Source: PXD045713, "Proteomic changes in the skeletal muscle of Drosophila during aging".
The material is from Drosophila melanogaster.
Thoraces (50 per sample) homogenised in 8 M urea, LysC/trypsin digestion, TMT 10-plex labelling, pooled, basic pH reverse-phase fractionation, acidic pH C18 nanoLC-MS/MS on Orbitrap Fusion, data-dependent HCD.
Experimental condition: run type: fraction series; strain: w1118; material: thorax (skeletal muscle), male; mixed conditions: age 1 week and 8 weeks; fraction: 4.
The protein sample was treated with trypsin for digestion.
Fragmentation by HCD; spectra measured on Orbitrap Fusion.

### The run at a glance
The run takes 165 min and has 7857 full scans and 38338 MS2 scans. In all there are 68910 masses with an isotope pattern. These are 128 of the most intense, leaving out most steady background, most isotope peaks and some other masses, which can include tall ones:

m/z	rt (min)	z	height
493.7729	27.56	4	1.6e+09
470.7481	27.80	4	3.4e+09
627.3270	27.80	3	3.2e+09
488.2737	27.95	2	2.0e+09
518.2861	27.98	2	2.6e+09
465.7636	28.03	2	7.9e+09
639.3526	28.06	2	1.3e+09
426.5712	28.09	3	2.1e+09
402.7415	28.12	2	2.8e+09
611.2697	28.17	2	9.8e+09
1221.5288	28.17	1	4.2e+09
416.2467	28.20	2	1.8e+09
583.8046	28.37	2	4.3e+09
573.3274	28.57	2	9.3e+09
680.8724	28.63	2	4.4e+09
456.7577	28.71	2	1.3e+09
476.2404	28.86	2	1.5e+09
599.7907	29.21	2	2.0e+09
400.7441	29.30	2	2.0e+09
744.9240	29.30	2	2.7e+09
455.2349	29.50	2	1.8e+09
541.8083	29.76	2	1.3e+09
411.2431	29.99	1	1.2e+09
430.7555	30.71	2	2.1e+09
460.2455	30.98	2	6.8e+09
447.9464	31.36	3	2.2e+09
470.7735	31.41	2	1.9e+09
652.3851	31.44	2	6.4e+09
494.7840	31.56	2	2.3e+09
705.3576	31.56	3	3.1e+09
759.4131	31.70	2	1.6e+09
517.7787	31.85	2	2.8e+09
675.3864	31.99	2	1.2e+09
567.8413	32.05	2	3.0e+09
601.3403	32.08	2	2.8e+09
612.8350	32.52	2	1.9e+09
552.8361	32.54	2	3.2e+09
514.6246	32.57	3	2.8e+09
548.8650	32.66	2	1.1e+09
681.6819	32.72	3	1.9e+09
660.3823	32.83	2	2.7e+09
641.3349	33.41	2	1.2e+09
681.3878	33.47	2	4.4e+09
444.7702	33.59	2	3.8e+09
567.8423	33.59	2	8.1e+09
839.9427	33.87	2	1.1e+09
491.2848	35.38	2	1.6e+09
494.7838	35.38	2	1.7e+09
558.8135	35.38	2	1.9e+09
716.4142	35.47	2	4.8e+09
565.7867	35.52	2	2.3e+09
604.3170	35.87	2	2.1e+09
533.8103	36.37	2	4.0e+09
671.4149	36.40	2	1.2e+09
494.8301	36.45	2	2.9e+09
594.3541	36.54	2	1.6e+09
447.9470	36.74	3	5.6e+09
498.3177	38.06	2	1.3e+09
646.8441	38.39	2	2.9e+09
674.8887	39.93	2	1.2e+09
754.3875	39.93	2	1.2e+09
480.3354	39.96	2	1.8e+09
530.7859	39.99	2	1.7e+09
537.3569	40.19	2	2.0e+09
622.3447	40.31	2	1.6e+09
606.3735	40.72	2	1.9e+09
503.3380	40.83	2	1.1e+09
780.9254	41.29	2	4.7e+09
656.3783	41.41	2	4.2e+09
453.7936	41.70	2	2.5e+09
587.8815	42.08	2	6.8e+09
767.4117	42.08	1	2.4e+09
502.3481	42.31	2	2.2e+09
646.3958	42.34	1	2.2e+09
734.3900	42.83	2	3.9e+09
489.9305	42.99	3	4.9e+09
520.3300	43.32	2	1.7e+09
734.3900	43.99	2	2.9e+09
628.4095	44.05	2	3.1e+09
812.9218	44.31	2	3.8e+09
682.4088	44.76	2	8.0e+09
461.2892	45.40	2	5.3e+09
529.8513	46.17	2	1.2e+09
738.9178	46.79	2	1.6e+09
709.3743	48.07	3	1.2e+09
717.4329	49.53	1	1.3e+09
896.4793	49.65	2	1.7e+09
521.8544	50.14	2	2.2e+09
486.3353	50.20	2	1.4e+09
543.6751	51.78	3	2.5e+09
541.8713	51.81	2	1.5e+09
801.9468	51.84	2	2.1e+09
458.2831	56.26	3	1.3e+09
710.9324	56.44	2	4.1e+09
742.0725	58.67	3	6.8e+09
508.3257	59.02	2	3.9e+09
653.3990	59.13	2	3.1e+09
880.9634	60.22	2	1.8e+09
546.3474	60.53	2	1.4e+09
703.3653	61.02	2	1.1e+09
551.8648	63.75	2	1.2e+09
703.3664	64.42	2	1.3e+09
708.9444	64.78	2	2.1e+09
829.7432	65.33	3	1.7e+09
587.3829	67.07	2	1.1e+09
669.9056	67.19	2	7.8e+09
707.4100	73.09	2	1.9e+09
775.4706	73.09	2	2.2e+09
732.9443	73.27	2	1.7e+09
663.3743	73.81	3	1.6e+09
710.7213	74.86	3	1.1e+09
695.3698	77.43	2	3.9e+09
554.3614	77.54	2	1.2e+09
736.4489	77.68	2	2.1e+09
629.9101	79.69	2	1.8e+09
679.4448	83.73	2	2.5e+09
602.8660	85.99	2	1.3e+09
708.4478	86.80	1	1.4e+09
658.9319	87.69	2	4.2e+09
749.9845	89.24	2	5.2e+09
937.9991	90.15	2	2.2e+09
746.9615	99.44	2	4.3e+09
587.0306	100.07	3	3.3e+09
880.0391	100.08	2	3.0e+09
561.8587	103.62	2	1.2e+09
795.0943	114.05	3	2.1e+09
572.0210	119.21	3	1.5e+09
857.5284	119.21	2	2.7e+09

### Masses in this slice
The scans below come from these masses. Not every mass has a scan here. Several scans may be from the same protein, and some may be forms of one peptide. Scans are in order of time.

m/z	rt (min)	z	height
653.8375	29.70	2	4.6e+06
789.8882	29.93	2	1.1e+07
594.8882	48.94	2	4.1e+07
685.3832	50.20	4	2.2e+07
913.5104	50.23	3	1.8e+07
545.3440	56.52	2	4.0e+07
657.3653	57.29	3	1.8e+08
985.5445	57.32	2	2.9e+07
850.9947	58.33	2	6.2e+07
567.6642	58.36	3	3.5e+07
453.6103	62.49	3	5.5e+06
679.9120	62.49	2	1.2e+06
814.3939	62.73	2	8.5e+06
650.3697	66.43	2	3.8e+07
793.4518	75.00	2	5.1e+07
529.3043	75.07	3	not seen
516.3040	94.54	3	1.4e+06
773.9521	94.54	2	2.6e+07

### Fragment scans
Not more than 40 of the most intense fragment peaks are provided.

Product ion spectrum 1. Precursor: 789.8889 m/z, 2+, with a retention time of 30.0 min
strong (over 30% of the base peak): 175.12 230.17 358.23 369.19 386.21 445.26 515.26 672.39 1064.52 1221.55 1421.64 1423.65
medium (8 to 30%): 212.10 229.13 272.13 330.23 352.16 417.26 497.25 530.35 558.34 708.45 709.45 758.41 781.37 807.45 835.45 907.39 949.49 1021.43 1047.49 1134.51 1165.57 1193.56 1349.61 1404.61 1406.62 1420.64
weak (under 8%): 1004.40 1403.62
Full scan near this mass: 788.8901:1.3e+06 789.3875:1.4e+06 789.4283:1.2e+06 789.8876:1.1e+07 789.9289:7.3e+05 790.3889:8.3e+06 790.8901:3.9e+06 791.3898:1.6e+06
Annotation: 175.12: y1, 386.21: y3, 515.26: y4, 907.39: y7, 1021.43: y8, 1134.51: y9, 1221.55: y10, 358.23: b1, 445.26: b2, 558.34: b3, 672.39: b4, 835.45: b5, 949.49: b6, 1064.52: b7, 1193.56: b8, 272.13: y2-NH3, 369.19: y3-NH3, 497.25: y4-H2O, 1004.40: y8-NH3, 1047.49: b7-NH3, 330.23: a1, 417.26: a2, 530.35: a3, 807.45: a5, 1165.57: a8, 781.37: p-NH3^2, 212.10: internal-PN, 230.17: cleaved tag
Top candidate: [TMT6plex]-QSLNYNDEPNR [0.99]
Source protein: Protein phosphatase 1 regulatory subunit (Gbs-70E, Q8SXW5)

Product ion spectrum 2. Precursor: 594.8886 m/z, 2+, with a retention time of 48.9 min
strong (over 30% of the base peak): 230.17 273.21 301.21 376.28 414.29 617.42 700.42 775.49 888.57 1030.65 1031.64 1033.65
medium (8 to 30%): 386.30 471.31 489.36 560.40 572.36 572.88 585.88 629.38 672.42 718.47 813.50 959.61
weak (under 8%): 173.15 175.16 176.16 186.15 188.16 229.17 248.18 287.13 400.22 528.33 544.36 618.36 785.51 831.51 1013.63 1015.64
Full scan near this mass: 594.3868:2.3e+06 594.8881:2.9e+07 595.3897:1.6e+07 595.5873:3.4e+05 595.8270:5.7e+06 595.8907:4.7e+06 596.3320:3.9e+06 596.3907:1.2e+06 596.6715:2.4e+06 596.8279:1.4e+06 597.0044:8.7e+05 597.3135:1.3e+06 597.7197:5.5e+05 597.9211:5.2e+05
Annotation: 376.28: y1, 489.36: y2, 560.40: y3, 617.42: y4, 718.47: y5, 775.49: y6, 888.57: y7, 301.21: b1, 414.29: b2, 471.31: b3, 572.36: b4, 629.38: b5, 700.42: b6, 813.50: b7, 273.21: a1, 386.30: a2, 544.36: a4, 672.42: a6, 785.51: a7, 585.88: p-H2O^2, 287.13: internal-GTGA, 230.17: cleaved tag
Top candidate: [TMT6plex]-ALGTGAIK[TMT6plex] [0.99]
Source protein: FI19443p1 (lqf, Q9VS85)

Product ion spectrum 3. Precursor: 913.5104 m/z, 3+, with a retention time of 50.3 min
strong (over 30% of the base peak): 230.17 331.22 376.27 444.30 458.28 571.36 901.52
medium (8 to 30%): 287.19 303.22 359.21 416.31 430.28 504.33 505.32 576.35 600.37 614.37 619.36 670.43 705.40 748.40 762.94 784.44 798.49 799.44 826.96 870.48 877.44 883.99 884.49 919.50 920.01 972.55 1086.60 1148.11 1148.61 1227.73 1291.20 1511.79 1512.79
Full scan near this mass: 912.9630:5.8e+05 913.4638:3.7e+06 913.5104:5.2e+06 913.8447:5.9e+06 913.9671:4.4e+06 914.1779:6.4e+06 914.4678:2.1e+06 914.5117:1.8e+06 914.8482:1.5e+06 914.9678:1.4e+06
Annotation: 376.27: y1, 505.32: y2, 576.35: y3, 705.40: y4, 901.52: y6, 972.55: y7, 1086.60: y8, 1511.79: y12, 1148.11: y17^2, 331.22: b1, 444.30: b2, 799.44: b5, 870.48: b6, 1227.73: b7, 614.37: b7^2, 826.96: b11^2, 883.99: b12^2, 919.50: b13^2, 884.49: y6-NH3, 303.22: a1, 416.31: a2, 784.44: internal-PEEAK[TMT6plex], 230.17: cleaved tag, 920.01: b13^2 isotope, 1148.61: y17^2 isotope, 1512.79: y12 isotope
Top candidate: [TMT6plex]-TLPEEAK[TMT6plex]PAQENAPVEAEK[TMT6plex] [0.99]
Source protein: Protein bangles and beads (bnb, P29746)

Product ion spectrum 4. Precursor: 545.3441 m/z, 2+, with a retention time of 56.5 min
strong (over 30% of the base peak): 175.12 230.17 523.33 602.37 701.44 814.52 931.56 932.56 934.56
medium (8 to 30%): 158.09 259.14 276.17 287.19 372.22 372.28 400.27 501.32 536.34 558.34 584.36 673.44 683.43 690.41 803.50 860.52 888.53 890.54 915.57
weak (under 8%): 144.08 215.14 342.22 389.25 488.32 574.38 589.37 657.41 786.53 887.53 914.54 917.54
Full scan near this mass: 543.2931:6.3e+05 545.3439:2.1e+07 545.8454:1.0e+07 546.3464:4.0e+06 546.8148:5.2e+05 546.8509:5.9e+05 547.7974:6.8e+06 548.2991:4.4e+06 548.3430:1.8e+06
Annotation: 175.12: y1, 276.17: y2, 389.25: y3, 488.32: y4, 589.37: y5, 690.41: y6, 803.50: y7, 287.19: b1, 400.27: b2, 501.32: b3, 602.37: b4, 701.44: b5, 814.52: b6, 915.57: b7, 158.09: y1-NH3, 259.14: y2-NH3, 372.22: y3-NH3, 584.36: b4-H2O, 683.43: b5-H2O, 372.28: a2, 574.38: a4, 673.44: a5, 786.53: a6, 536.34: p-H2O^2, 215.14: internal-LT, 230.17: cleaved tag
Top candidate: [TMT6plex]-GLTTVLTR [0.99]
Source protein: Microsomal triacylglycerol transfer protein (Mtp, Q9VIH3)

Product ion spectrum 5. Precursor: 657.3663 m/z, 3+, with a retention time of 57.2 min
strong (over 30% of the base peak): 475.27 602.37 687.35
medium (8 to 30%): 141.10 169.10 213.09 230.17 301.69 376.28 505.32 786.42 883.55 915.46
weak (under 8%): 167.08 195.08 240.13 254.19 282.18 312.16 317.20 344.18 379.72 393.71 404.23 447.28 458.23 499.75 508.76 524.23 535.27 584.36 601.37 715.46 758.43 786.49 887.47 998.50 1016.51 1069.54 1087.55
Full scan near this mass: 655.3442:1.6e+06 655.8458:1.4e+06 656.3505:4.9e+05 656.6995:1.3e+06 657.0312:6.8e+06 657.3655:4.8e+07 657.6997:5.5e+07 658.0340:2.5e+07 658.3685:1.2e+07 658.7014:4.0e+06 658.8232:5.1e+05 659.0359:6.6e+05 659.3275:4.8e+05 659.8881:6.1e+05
Annotation: 376.28: y1, 505.32: y2, 602.37: y3, 301.69: y3^2, 715.46: y4, 786.49: y5, 883.55: y6, 317.20: b1, 404.23: b2, 475.27: b3, 687.35: b5, 786.42: b6, 915.46: b7, 1016.51: b8, 1087.55: b9, 584.36: y3-H2O, 998.50: b8-H2O, 1069.54: b9-H2O, 447.28: a3, 758.43: a6, 887.47: a7, 141.10: internal-AP-CO, 169.10: internal-AP, 213.09: internal-PD, 240.13: internal-APA, 282.18: internal-PAI, 312.16: internal-PDV, 230.17: cleaved tag
Top candidate: [TMT6plex]-SSAPDVETAPAIPEK[TMT6plex] [0.99]
Source protein: Protein bangles and beads (bnb, P29746)

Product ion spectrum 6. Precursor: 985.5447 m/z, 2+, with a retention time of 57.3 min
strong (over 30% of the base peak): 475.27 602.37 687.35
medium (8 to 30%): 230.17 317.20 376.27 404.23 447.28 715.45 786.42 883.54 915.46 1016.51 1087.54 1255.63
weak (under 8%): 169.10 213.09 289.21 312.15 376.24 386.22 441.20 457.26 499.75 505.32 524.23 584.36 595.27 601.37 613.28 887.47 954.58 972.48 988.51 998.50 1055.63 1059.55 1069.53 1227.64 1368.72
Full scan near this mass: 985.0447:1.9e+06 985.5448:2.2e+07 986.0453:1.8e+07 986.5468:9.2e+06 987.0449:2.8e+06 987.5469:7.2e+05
Same neutral mass as scan 5, at another charge and at about the same time. The peaks in common include scan 5's b7, b8, b9, y1, y2, y3, y4 and y6.
Annotation: 376.27: y1, 505.32: y2, 602.37: y3, 715.45: y4, 883.54: y6, 954.58: y7, 1055.63: y8, 317.20: b1, 404.23: b2, 475.27: b3, 687.35: b5, 786.42: b6, 915.46: b7, 1016.51: b8, 1087.54: b9, 1255.63: b11, 1368.72: b12, 584.36: y3-H2O, 386.22: b2-H2O, 457.26: b3-H2O, 998.50: b8-H2O, 1069.53: b9-H2O, 289.21: a1, 376.24: a2, 447.28: a3, 887.47: a7, 988.51: a8, 1059.55: a9, 1227.64: a11, 169.10: internal-AP, 213.09: internal-PD, 312.15: internal-PDV, 441.20: internal-PDVE, 613.28: internal-PDVETA, 230.17: cleaved tag
Top candidate: [TMT6plex]-SSAPDVETAPAIPEK[TMT6plex] [0.99]
Source protein: Protein bangles and beads (bnb, P29746)

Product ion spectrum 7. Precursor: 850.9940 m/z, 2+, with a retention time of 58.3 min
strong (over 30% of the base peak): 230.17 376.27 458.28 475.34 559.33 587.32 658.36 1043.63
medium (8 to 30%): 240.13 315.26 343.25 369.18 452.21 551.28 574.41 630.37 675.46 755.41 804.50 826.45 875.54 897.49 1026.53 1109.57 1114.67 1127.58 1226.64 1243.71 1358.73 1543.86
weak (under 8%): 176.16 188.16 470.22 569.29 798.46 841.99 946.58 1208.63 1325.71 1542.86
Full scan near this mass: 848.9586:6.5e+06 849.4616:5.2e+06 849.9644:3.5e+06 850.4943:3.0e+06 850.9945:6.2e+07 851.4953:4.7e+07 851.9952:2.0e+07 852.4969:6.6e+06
Annotation: 376.27: y1, 475.34: y2, 574.41: y3, 675.46: y4, 804.50: y5, 875.54: y6, 946.58: y7, 1043.63: y8, 1114.67: y9, 1243.71: y10, 1358.73: y11, 343.25: b1, 458.28: b2, 587.32: b3, 658.36: b4, 755.41: b5, 826.45: b6, 897.49: b7, 1026.53: b8, 1127.58: b9, 1226.64: b10, 1325.71: b11, 1109.57: b9-H2O, 1208.63: b10-H2O, 315.26: a1, 559.33: a3, 630.37: a4, 798.46: a6, 841.99: p-H2O^2, 240.13: internal-APA, 369.18: internal-EAPA, 470.22: internal-PAAET, 569.29: internal-PAAETV, 230.17: cleaved tag
Top candidate: [TMT6plex]-IDEAPAAETVVK[TMT6plex] [0.99]
Source protein: Protein bangles and beads (bnb, P29746)

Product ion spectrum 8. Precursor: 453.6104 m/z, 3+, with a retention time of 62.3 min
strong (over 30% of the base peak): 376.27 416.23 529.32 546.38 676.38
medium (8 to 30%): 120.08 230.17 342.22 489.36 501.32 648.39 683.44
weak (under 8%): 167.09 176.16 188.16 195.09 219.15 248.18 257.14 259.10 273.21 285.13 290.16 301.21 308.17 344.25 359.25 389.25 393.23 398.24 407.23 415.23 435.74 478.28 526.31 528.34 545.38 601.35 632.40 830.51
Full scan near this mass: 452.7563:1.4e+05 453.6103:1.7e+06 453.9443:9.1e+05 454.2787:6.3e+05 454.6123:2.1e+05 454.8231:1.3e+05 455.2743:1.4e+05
Annotation: 376.27: y1, 489.36: y2, 546.38: y3, 683.44: y4, 342.22: y4^2, 830.51: y5, 301.21: b1, 416.23: b2, 529.32: b3, 676.38: b4, 407.23: b5^2, 435.74: b6^2, 359.25: y1-NH3, 273.21: a1, 501.32: a3, 648.39: a4, 167.09: internal-HG-CO, 195.09: internal-HG, 257.14: internal-FH-CO, 285.13: internal-FH, 308.17: internal-HGI, 120.08: F immonium, 230.17: cleaved tag
Top candidate: [TMT6plex]-ADIFHGIK[TMT6plex] [0.99]
Source protein: RT03039p (Sfp65A, B4ZJA2)

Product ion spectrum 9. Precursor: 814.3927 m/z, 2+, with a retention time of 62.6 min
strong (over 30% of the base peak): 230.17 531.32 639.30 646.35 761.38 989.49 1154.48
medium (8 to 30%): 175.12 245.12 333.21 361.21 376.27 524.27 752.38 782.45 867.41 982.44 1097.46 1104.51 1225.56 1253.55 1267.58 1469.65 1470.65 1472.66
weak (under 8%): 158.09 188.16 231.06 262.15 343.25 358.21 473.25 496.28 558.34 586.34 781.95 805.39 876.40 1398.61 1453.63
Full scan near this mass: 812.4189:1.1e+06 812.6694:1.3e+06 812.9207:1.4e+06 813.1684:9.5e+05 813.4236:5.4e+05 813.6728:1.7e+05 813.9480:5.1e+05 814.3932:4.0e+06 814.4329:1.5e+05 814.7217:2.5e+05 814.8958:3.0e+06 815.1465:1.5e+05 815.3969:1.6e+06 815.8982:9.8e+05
Annotation: 175.12: y1, 262.15: y2, 531.32: y5, 646.35: y6, 761.38: y7, 876.40: y8, 989.49: y9, 1104.51: y10, 1267.58: y11, 361.21: b1, 524.27: b2, 639.30: b3, 752.38: b4, 867.41: b5, 982.44: b6, 1097.46: b7, 1154.48: b8, 1253.55: b9, 158.09: y1-NH3, 245.12: y2-NH3, 358.21: y3-NH3, 333.21: a1, 496.28: a2, 1225.56: a9, 805.39: p-H2O^2, 231.06: internal-DD, 230.17: cleaved tag
Top candidate: [TMT6plex]-MYDLDDDGVISR [0.99]
Source protein: LD19356p (elm, Q7K107)

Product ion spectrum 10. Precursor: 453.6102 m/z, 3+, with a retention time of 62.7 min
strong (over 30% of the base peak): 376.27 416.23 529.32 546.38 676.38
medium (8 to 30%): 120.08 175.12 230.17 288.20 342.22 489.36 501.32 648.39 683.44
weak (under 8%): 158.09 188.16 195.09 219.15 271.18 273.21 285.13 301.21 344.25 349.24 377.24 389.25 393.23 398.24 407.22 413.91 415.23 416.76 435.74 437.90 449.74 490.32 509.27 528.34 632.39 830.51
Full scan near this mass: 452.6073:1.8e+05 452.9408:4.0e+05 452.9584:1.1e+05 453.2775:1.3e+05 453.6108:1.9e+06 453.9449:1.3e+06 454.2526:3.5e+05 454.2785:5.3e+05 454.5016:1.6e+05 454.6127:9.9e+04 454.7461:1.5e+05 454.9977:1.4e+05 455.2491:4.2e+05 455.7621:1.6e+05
Same precursor as scan 8 and at about the same time. Recurring here: scan 8's b5^2, b6^2, y1, y2, y3, y4, y4^2 and y5.
Annotation: 376.27: y1, 489.36: y2, 546.38: y3, 683.44: y4, 342.22: y4^2, 830.51: y5, 301.21: b1, 416.23: b2, 529.32: b3, 676.38: b4, 407.22: b5^2, 435.74: b6^2, 273.21: a1, 501.32: a3, 648.39: a4, 195.09: internal-HG, 285.13: internal-FH, 120.08: F immonium, 230.17: cleaved tag
Top candidate: [TMT6plex]-ADIFHGIK[TMT6plex] [0.99]
Source protein: RT03039p (Sfp65A, B4ZJA2)

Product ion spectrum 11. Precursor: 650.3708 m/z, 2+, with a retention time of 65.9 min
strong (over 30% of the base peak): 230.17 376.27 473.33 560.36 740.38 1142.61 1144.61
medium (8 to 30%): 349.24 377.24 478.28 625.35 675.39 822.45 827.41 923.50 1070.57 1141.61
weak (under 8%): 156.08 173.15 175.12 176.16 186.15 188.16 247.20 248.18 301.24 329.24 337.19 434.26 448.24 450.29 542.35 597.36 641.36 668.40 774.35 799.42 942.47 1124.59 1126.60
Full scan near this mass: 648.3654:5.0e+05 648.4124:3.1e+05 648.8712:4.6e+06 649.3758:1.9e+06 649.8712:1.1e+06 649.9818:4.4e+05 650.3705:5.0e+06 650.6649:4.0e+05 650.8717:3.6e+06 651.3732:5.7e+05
Annotation: 376.27: y1, 473.33: y2, 560.36: y3, 675.39: y4, 822.45: y5, 923.50: y6, 377.24: b1, 478.28: b2, 625.35: b3, 740.38: b4, 827.41: b5, 542.35: y3-H2O, 349.24: a1, 450.29: a2, 597.36: a3, 799.42: a5, 641.36: p-H2O^2, 230.17: cleaved tag
Top candidate: [TMT6plex]-FTFDSPK[TMT6plex] [0.99]
Source protein: LD44267p (Dmel\CG1105, Q9VI53)

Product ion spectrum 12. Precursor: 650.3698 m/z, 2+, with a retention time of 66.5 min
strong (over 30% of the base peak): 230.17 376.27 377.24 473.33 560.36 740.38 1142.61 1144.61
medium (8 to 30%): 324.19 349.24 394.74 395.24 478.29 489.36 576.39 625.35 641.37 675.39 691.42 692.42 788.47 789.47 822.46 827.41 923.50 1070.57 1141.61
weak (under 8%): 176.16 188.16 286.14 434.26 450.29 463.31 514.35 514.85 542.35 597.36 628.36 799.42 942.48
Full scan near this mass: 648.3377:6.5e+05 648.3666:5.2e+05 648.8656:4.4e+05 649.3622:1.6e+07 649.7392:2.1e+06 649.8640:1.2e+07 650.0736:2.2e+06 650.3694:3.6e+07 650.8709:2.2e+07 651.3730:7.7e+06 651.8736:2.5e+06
The same precursor as scan 11. Recurring here: scan 11's b4, b5, y1, y2, y3, y4, y5 and y6.
Annotation: 376.27: y1, 473.33: y2, 560.36: y3, 675.39: y4, 822.46: y5, 923.50: y6, 377.24: b1, 478.29: b2, 625.35: b3, 740.38: b4, 827.41: b5, 542.35: y3-H2O, 349.24: a1, 450.29: a2, 597.36: a3, 799.42: a5, 641.37: p-H2O^2, 230.17: cleaved tag
Top candidate: [TMT6plex]-FTFDSPK[TMT6plex] [0.99]
Source protein: LD44267p (Dmel\CG1105, Q9VI53)

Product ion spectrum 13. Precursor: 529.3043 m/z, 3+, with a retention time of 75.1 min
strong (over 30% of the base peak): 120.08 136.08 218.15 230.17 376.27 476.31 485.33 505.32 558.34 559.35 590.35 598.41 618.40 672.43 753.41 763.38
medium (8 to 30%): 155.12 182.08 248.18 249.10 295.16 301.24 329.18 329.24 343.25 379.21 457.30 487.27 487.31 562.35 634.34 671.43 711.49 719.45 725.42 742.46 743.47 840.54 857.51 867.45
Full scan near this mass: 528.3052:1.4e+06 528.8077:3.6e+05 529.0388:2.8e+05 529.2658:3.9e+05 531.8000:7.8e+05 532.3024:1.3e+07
Annotation: 376.27: y1, 505.32: y2, 618.40: y3, 719.45: y4, 329.24: b1, 476.31: b2, 590.35: b3, 753.41: b4, 867.45: b5, 487.31: y2-H2O, 301.24: a1, 562.35: a3, 725.42: a4, 329.18: internal-NTL, 120.08: F immonium, 136.08: Y immonium, 230.17: cleaved tag
Top candidate: [TMT6plex]-VFNYNTLEK[TMT6plex] [0.99]
Source protein: Coatomer subunit beta' (beta'COP, O62621)

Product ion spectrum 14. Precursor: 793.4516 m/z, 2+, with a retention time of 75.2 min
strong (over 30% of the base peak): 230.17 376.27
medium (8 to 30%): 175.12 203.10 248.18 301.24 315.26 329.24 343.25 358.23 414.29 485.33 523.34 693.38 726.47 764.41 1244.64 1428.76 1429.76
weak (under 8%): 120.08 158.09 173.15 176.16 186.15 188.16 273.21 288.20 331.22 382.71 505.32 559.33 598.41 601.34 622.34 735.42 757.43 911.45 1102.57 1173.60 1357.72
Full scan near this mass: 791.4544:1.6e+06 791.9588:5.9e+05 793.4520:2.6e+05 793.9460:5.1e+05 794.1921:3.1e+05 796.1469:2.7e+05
The same neutral mass as scan 13, in a different charge state and at about the same time. Recurring here: scan 13's b1, y1 and y2.
Annotation: 376.27: y1, 505.32: y2, 329.24: b1, 301.24: a1, 120.08: F immonium, 230.17: cleaved tag
Top candidate: [TMT6plex]-VFNYNTLEK[TMT6plex] [0.75]; alternatively [TMT6plex]-QQRELEERIR [0.10]
Source protein: Coatomer subunit beta' (beta'COP, O62621), if the peptide is right
Likely co-fragmented peptide: [TMT6plex]-LAALQMENAQLR, charge 2, m/z 793.94; its peaks: 175.12: y1, 288.20: y2, 414.29: b2, 485.33: b3, 598.41: b4, 601.34: y5, 726.47: b5, 1102.57: y9, 1173.60: y10, 1244.64: y11

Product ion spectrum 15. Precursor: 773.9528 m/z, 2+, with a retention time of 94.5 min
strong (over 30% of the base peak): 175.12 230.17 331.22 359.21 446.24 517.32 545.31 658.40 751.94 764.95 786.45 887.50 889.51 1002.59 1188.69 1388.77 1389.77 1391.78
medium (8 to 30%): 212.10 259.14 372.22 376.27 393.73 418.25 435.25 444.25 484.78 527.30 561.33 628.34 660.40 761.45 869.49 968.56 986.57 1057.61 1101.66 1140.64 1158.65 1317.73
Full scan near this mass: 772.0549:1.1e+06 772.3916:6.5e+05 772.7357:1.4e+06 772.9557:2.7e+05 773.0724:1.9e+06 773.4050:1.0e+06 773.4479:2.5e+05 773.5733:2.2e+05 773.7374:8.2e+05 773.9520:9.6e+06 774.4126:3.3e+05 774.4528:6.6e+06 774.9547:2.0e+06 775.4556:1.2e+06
Annotation: 175.12: y1, 561.33: y5, 660.40: y6, 761.45: y7, 889.51: y8, 1002.59: y9, 1101.66: y10, 1188.69: y11, 359.21: b1, 446.24: b2, 545.31: b3, 658.40: b4, 786.45: b5, 887.50: b6, 986.57: b7, 1057.61: b8, 1158.65: b9, 259.14: y2-NH3, 372.22: y3-NH3, 527.30: b3-H2O, 869.49: b6-H2O, 968.56: b7-H2O, 1140.64: b9-H2O, 331.22: a1, 418.25: a2, 517.32: a3, 764.95: p-H2O^2, 230.17: cleaved tag
Top candidate: [TMT6plex]-ESVIQTVATLTR [0.99]
Source protein: Microsomal triacylglycerol transfer protein (Mtp, Q9VIH3)

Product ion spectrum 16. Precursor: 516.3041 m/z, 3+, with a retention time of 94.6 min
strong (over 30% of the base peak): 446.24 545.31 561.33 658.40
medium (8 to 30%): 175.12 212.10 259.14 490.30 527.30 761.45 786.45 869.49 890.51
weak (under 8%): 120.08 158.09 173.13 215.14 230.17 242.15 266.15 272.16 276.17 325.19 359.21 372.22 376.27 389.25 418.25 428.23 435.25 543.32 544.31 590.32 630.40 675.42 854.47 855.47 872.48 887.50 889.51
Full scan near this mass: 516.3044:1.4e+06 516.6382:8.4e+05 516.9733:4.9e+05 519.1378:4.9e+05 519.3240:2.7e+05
Same neutral mass as scan 15, at another charge and at about the same time. Recurring here: scan 15's b3, b4, b5, b6, y1, y5, y7 and y8.
Annotation: 175.12: y1, 276.17: y2, 389.25: y3, 490.30: y4, 561.33: y5, 761.45: y7, 889.51: y8, 359.21: b1, 446.24: b2, 545.31: b3, 658.40: b4, 786.45: b5, 887.50: b6, 158.09: y1-NH3, 259.14: y2-NH3, 372.22: y3-NH3, 543.32: y5-H2O, 544.31: y5-NH3, 872.48: y8-NH3, 428.23: b2-H2O, 527.30: b3-H2O, 869.49: b6-H2O, 418.25: a2, 630.40: a4, 215.14: internal-TL, 242.15: internal-IQ, 272.16: internal-TVA, 230.17: cleaved tag
Top candidate: [TMT6plex]-ESVIQTVATLTR [0.99]
Source protein: Microsomal triacylglycerol transfer protein (Mtp, Q9VIH3)

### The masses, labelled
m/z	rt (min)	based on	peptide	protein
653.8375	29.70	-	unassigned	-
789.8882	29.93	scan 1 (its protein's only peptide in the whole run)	[TMT6plex]-QSLNYNDEPNR	Gbs-70E (rests on one peptide)
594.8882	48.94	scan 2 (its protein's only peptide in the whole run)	[TMT6plex]-ALGTGAIK[TMT6plex]	lqf (rests on one peptide)
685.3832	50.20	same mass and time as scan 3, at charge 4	[TMT6plex]-TLPEEAK[TMT6plex]PAQENAPVEAEK[TMT6plex]	bnb
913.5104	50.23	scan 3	[TMT6plex]-TLPEEAK[TMT6plex]PAQENAPVEAEK[TMT6plex]	bnb
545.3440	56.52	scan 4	[TMT6plex]-GLTTVLTR	Mtp
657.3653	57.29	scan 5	[TMT6plex]-SSAPDVETAPAIPEK[TMT6plex]	bnb
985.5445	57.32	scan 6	[TMT6plex]-SSAPDVETAPAIPEK[TMT6plex]	bnb
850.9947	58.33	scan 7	[TMT6plex]-IDEAPAAETVVK[TMT6plex]	bnb
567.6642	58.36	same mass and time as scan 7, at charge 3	[TMT6plex]-IDEAPAAETVVK[TMT6plex]	bnb
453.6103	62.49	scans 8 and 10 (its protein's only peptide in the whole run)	[TMT6plex]-ADIFHGIK[TMT6plex]	Sfp65A (rests on one peptide)
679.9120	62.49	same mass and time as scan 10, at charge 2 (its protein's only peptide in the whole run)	[TMT6plex]-ADIFHGIK[TMT6plex]	Sfp65A (rests on one peptide)
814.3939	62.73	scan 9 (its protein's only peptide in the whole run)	[TMT6plex]-MYDLDDDGVISR	elm (rests on one peptide)
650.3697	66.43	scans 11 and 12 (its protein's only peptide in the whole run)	[TMT6plex]-FTFDSPK[TMT6plex]	LD44267p (Q9VI53) (rests on one peptide)
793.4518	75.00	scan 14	[TMT6plex]-VFNYNTLEK[TMT6plex] (uncertain)	beta'COP, if the peptide is right
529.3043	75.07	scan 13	[TMT6plex]-VFNYNTLEK[TMT6plex]	beta'COP
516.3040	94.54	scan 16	[TMT6plex]-ESVIQTVATLTR	Mtp
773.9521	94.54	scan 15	[TMT6plex]-ESVIQTVATLTR	Mtp

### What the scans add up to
- Scans 3, 5, 6 and 7: 3 peptides of Protein bangles and beads (bnb, P29746). These scans cover residues 102-116, 118-136 and 381-392 of its 442 residues.
- Scans 4, 15 and 16: 2 peptides of Microsomal triacylglycerol transfer protein (Mtp, Q9VIH3). These scans cover residues 416-427 and 600-607 of its 886 residues.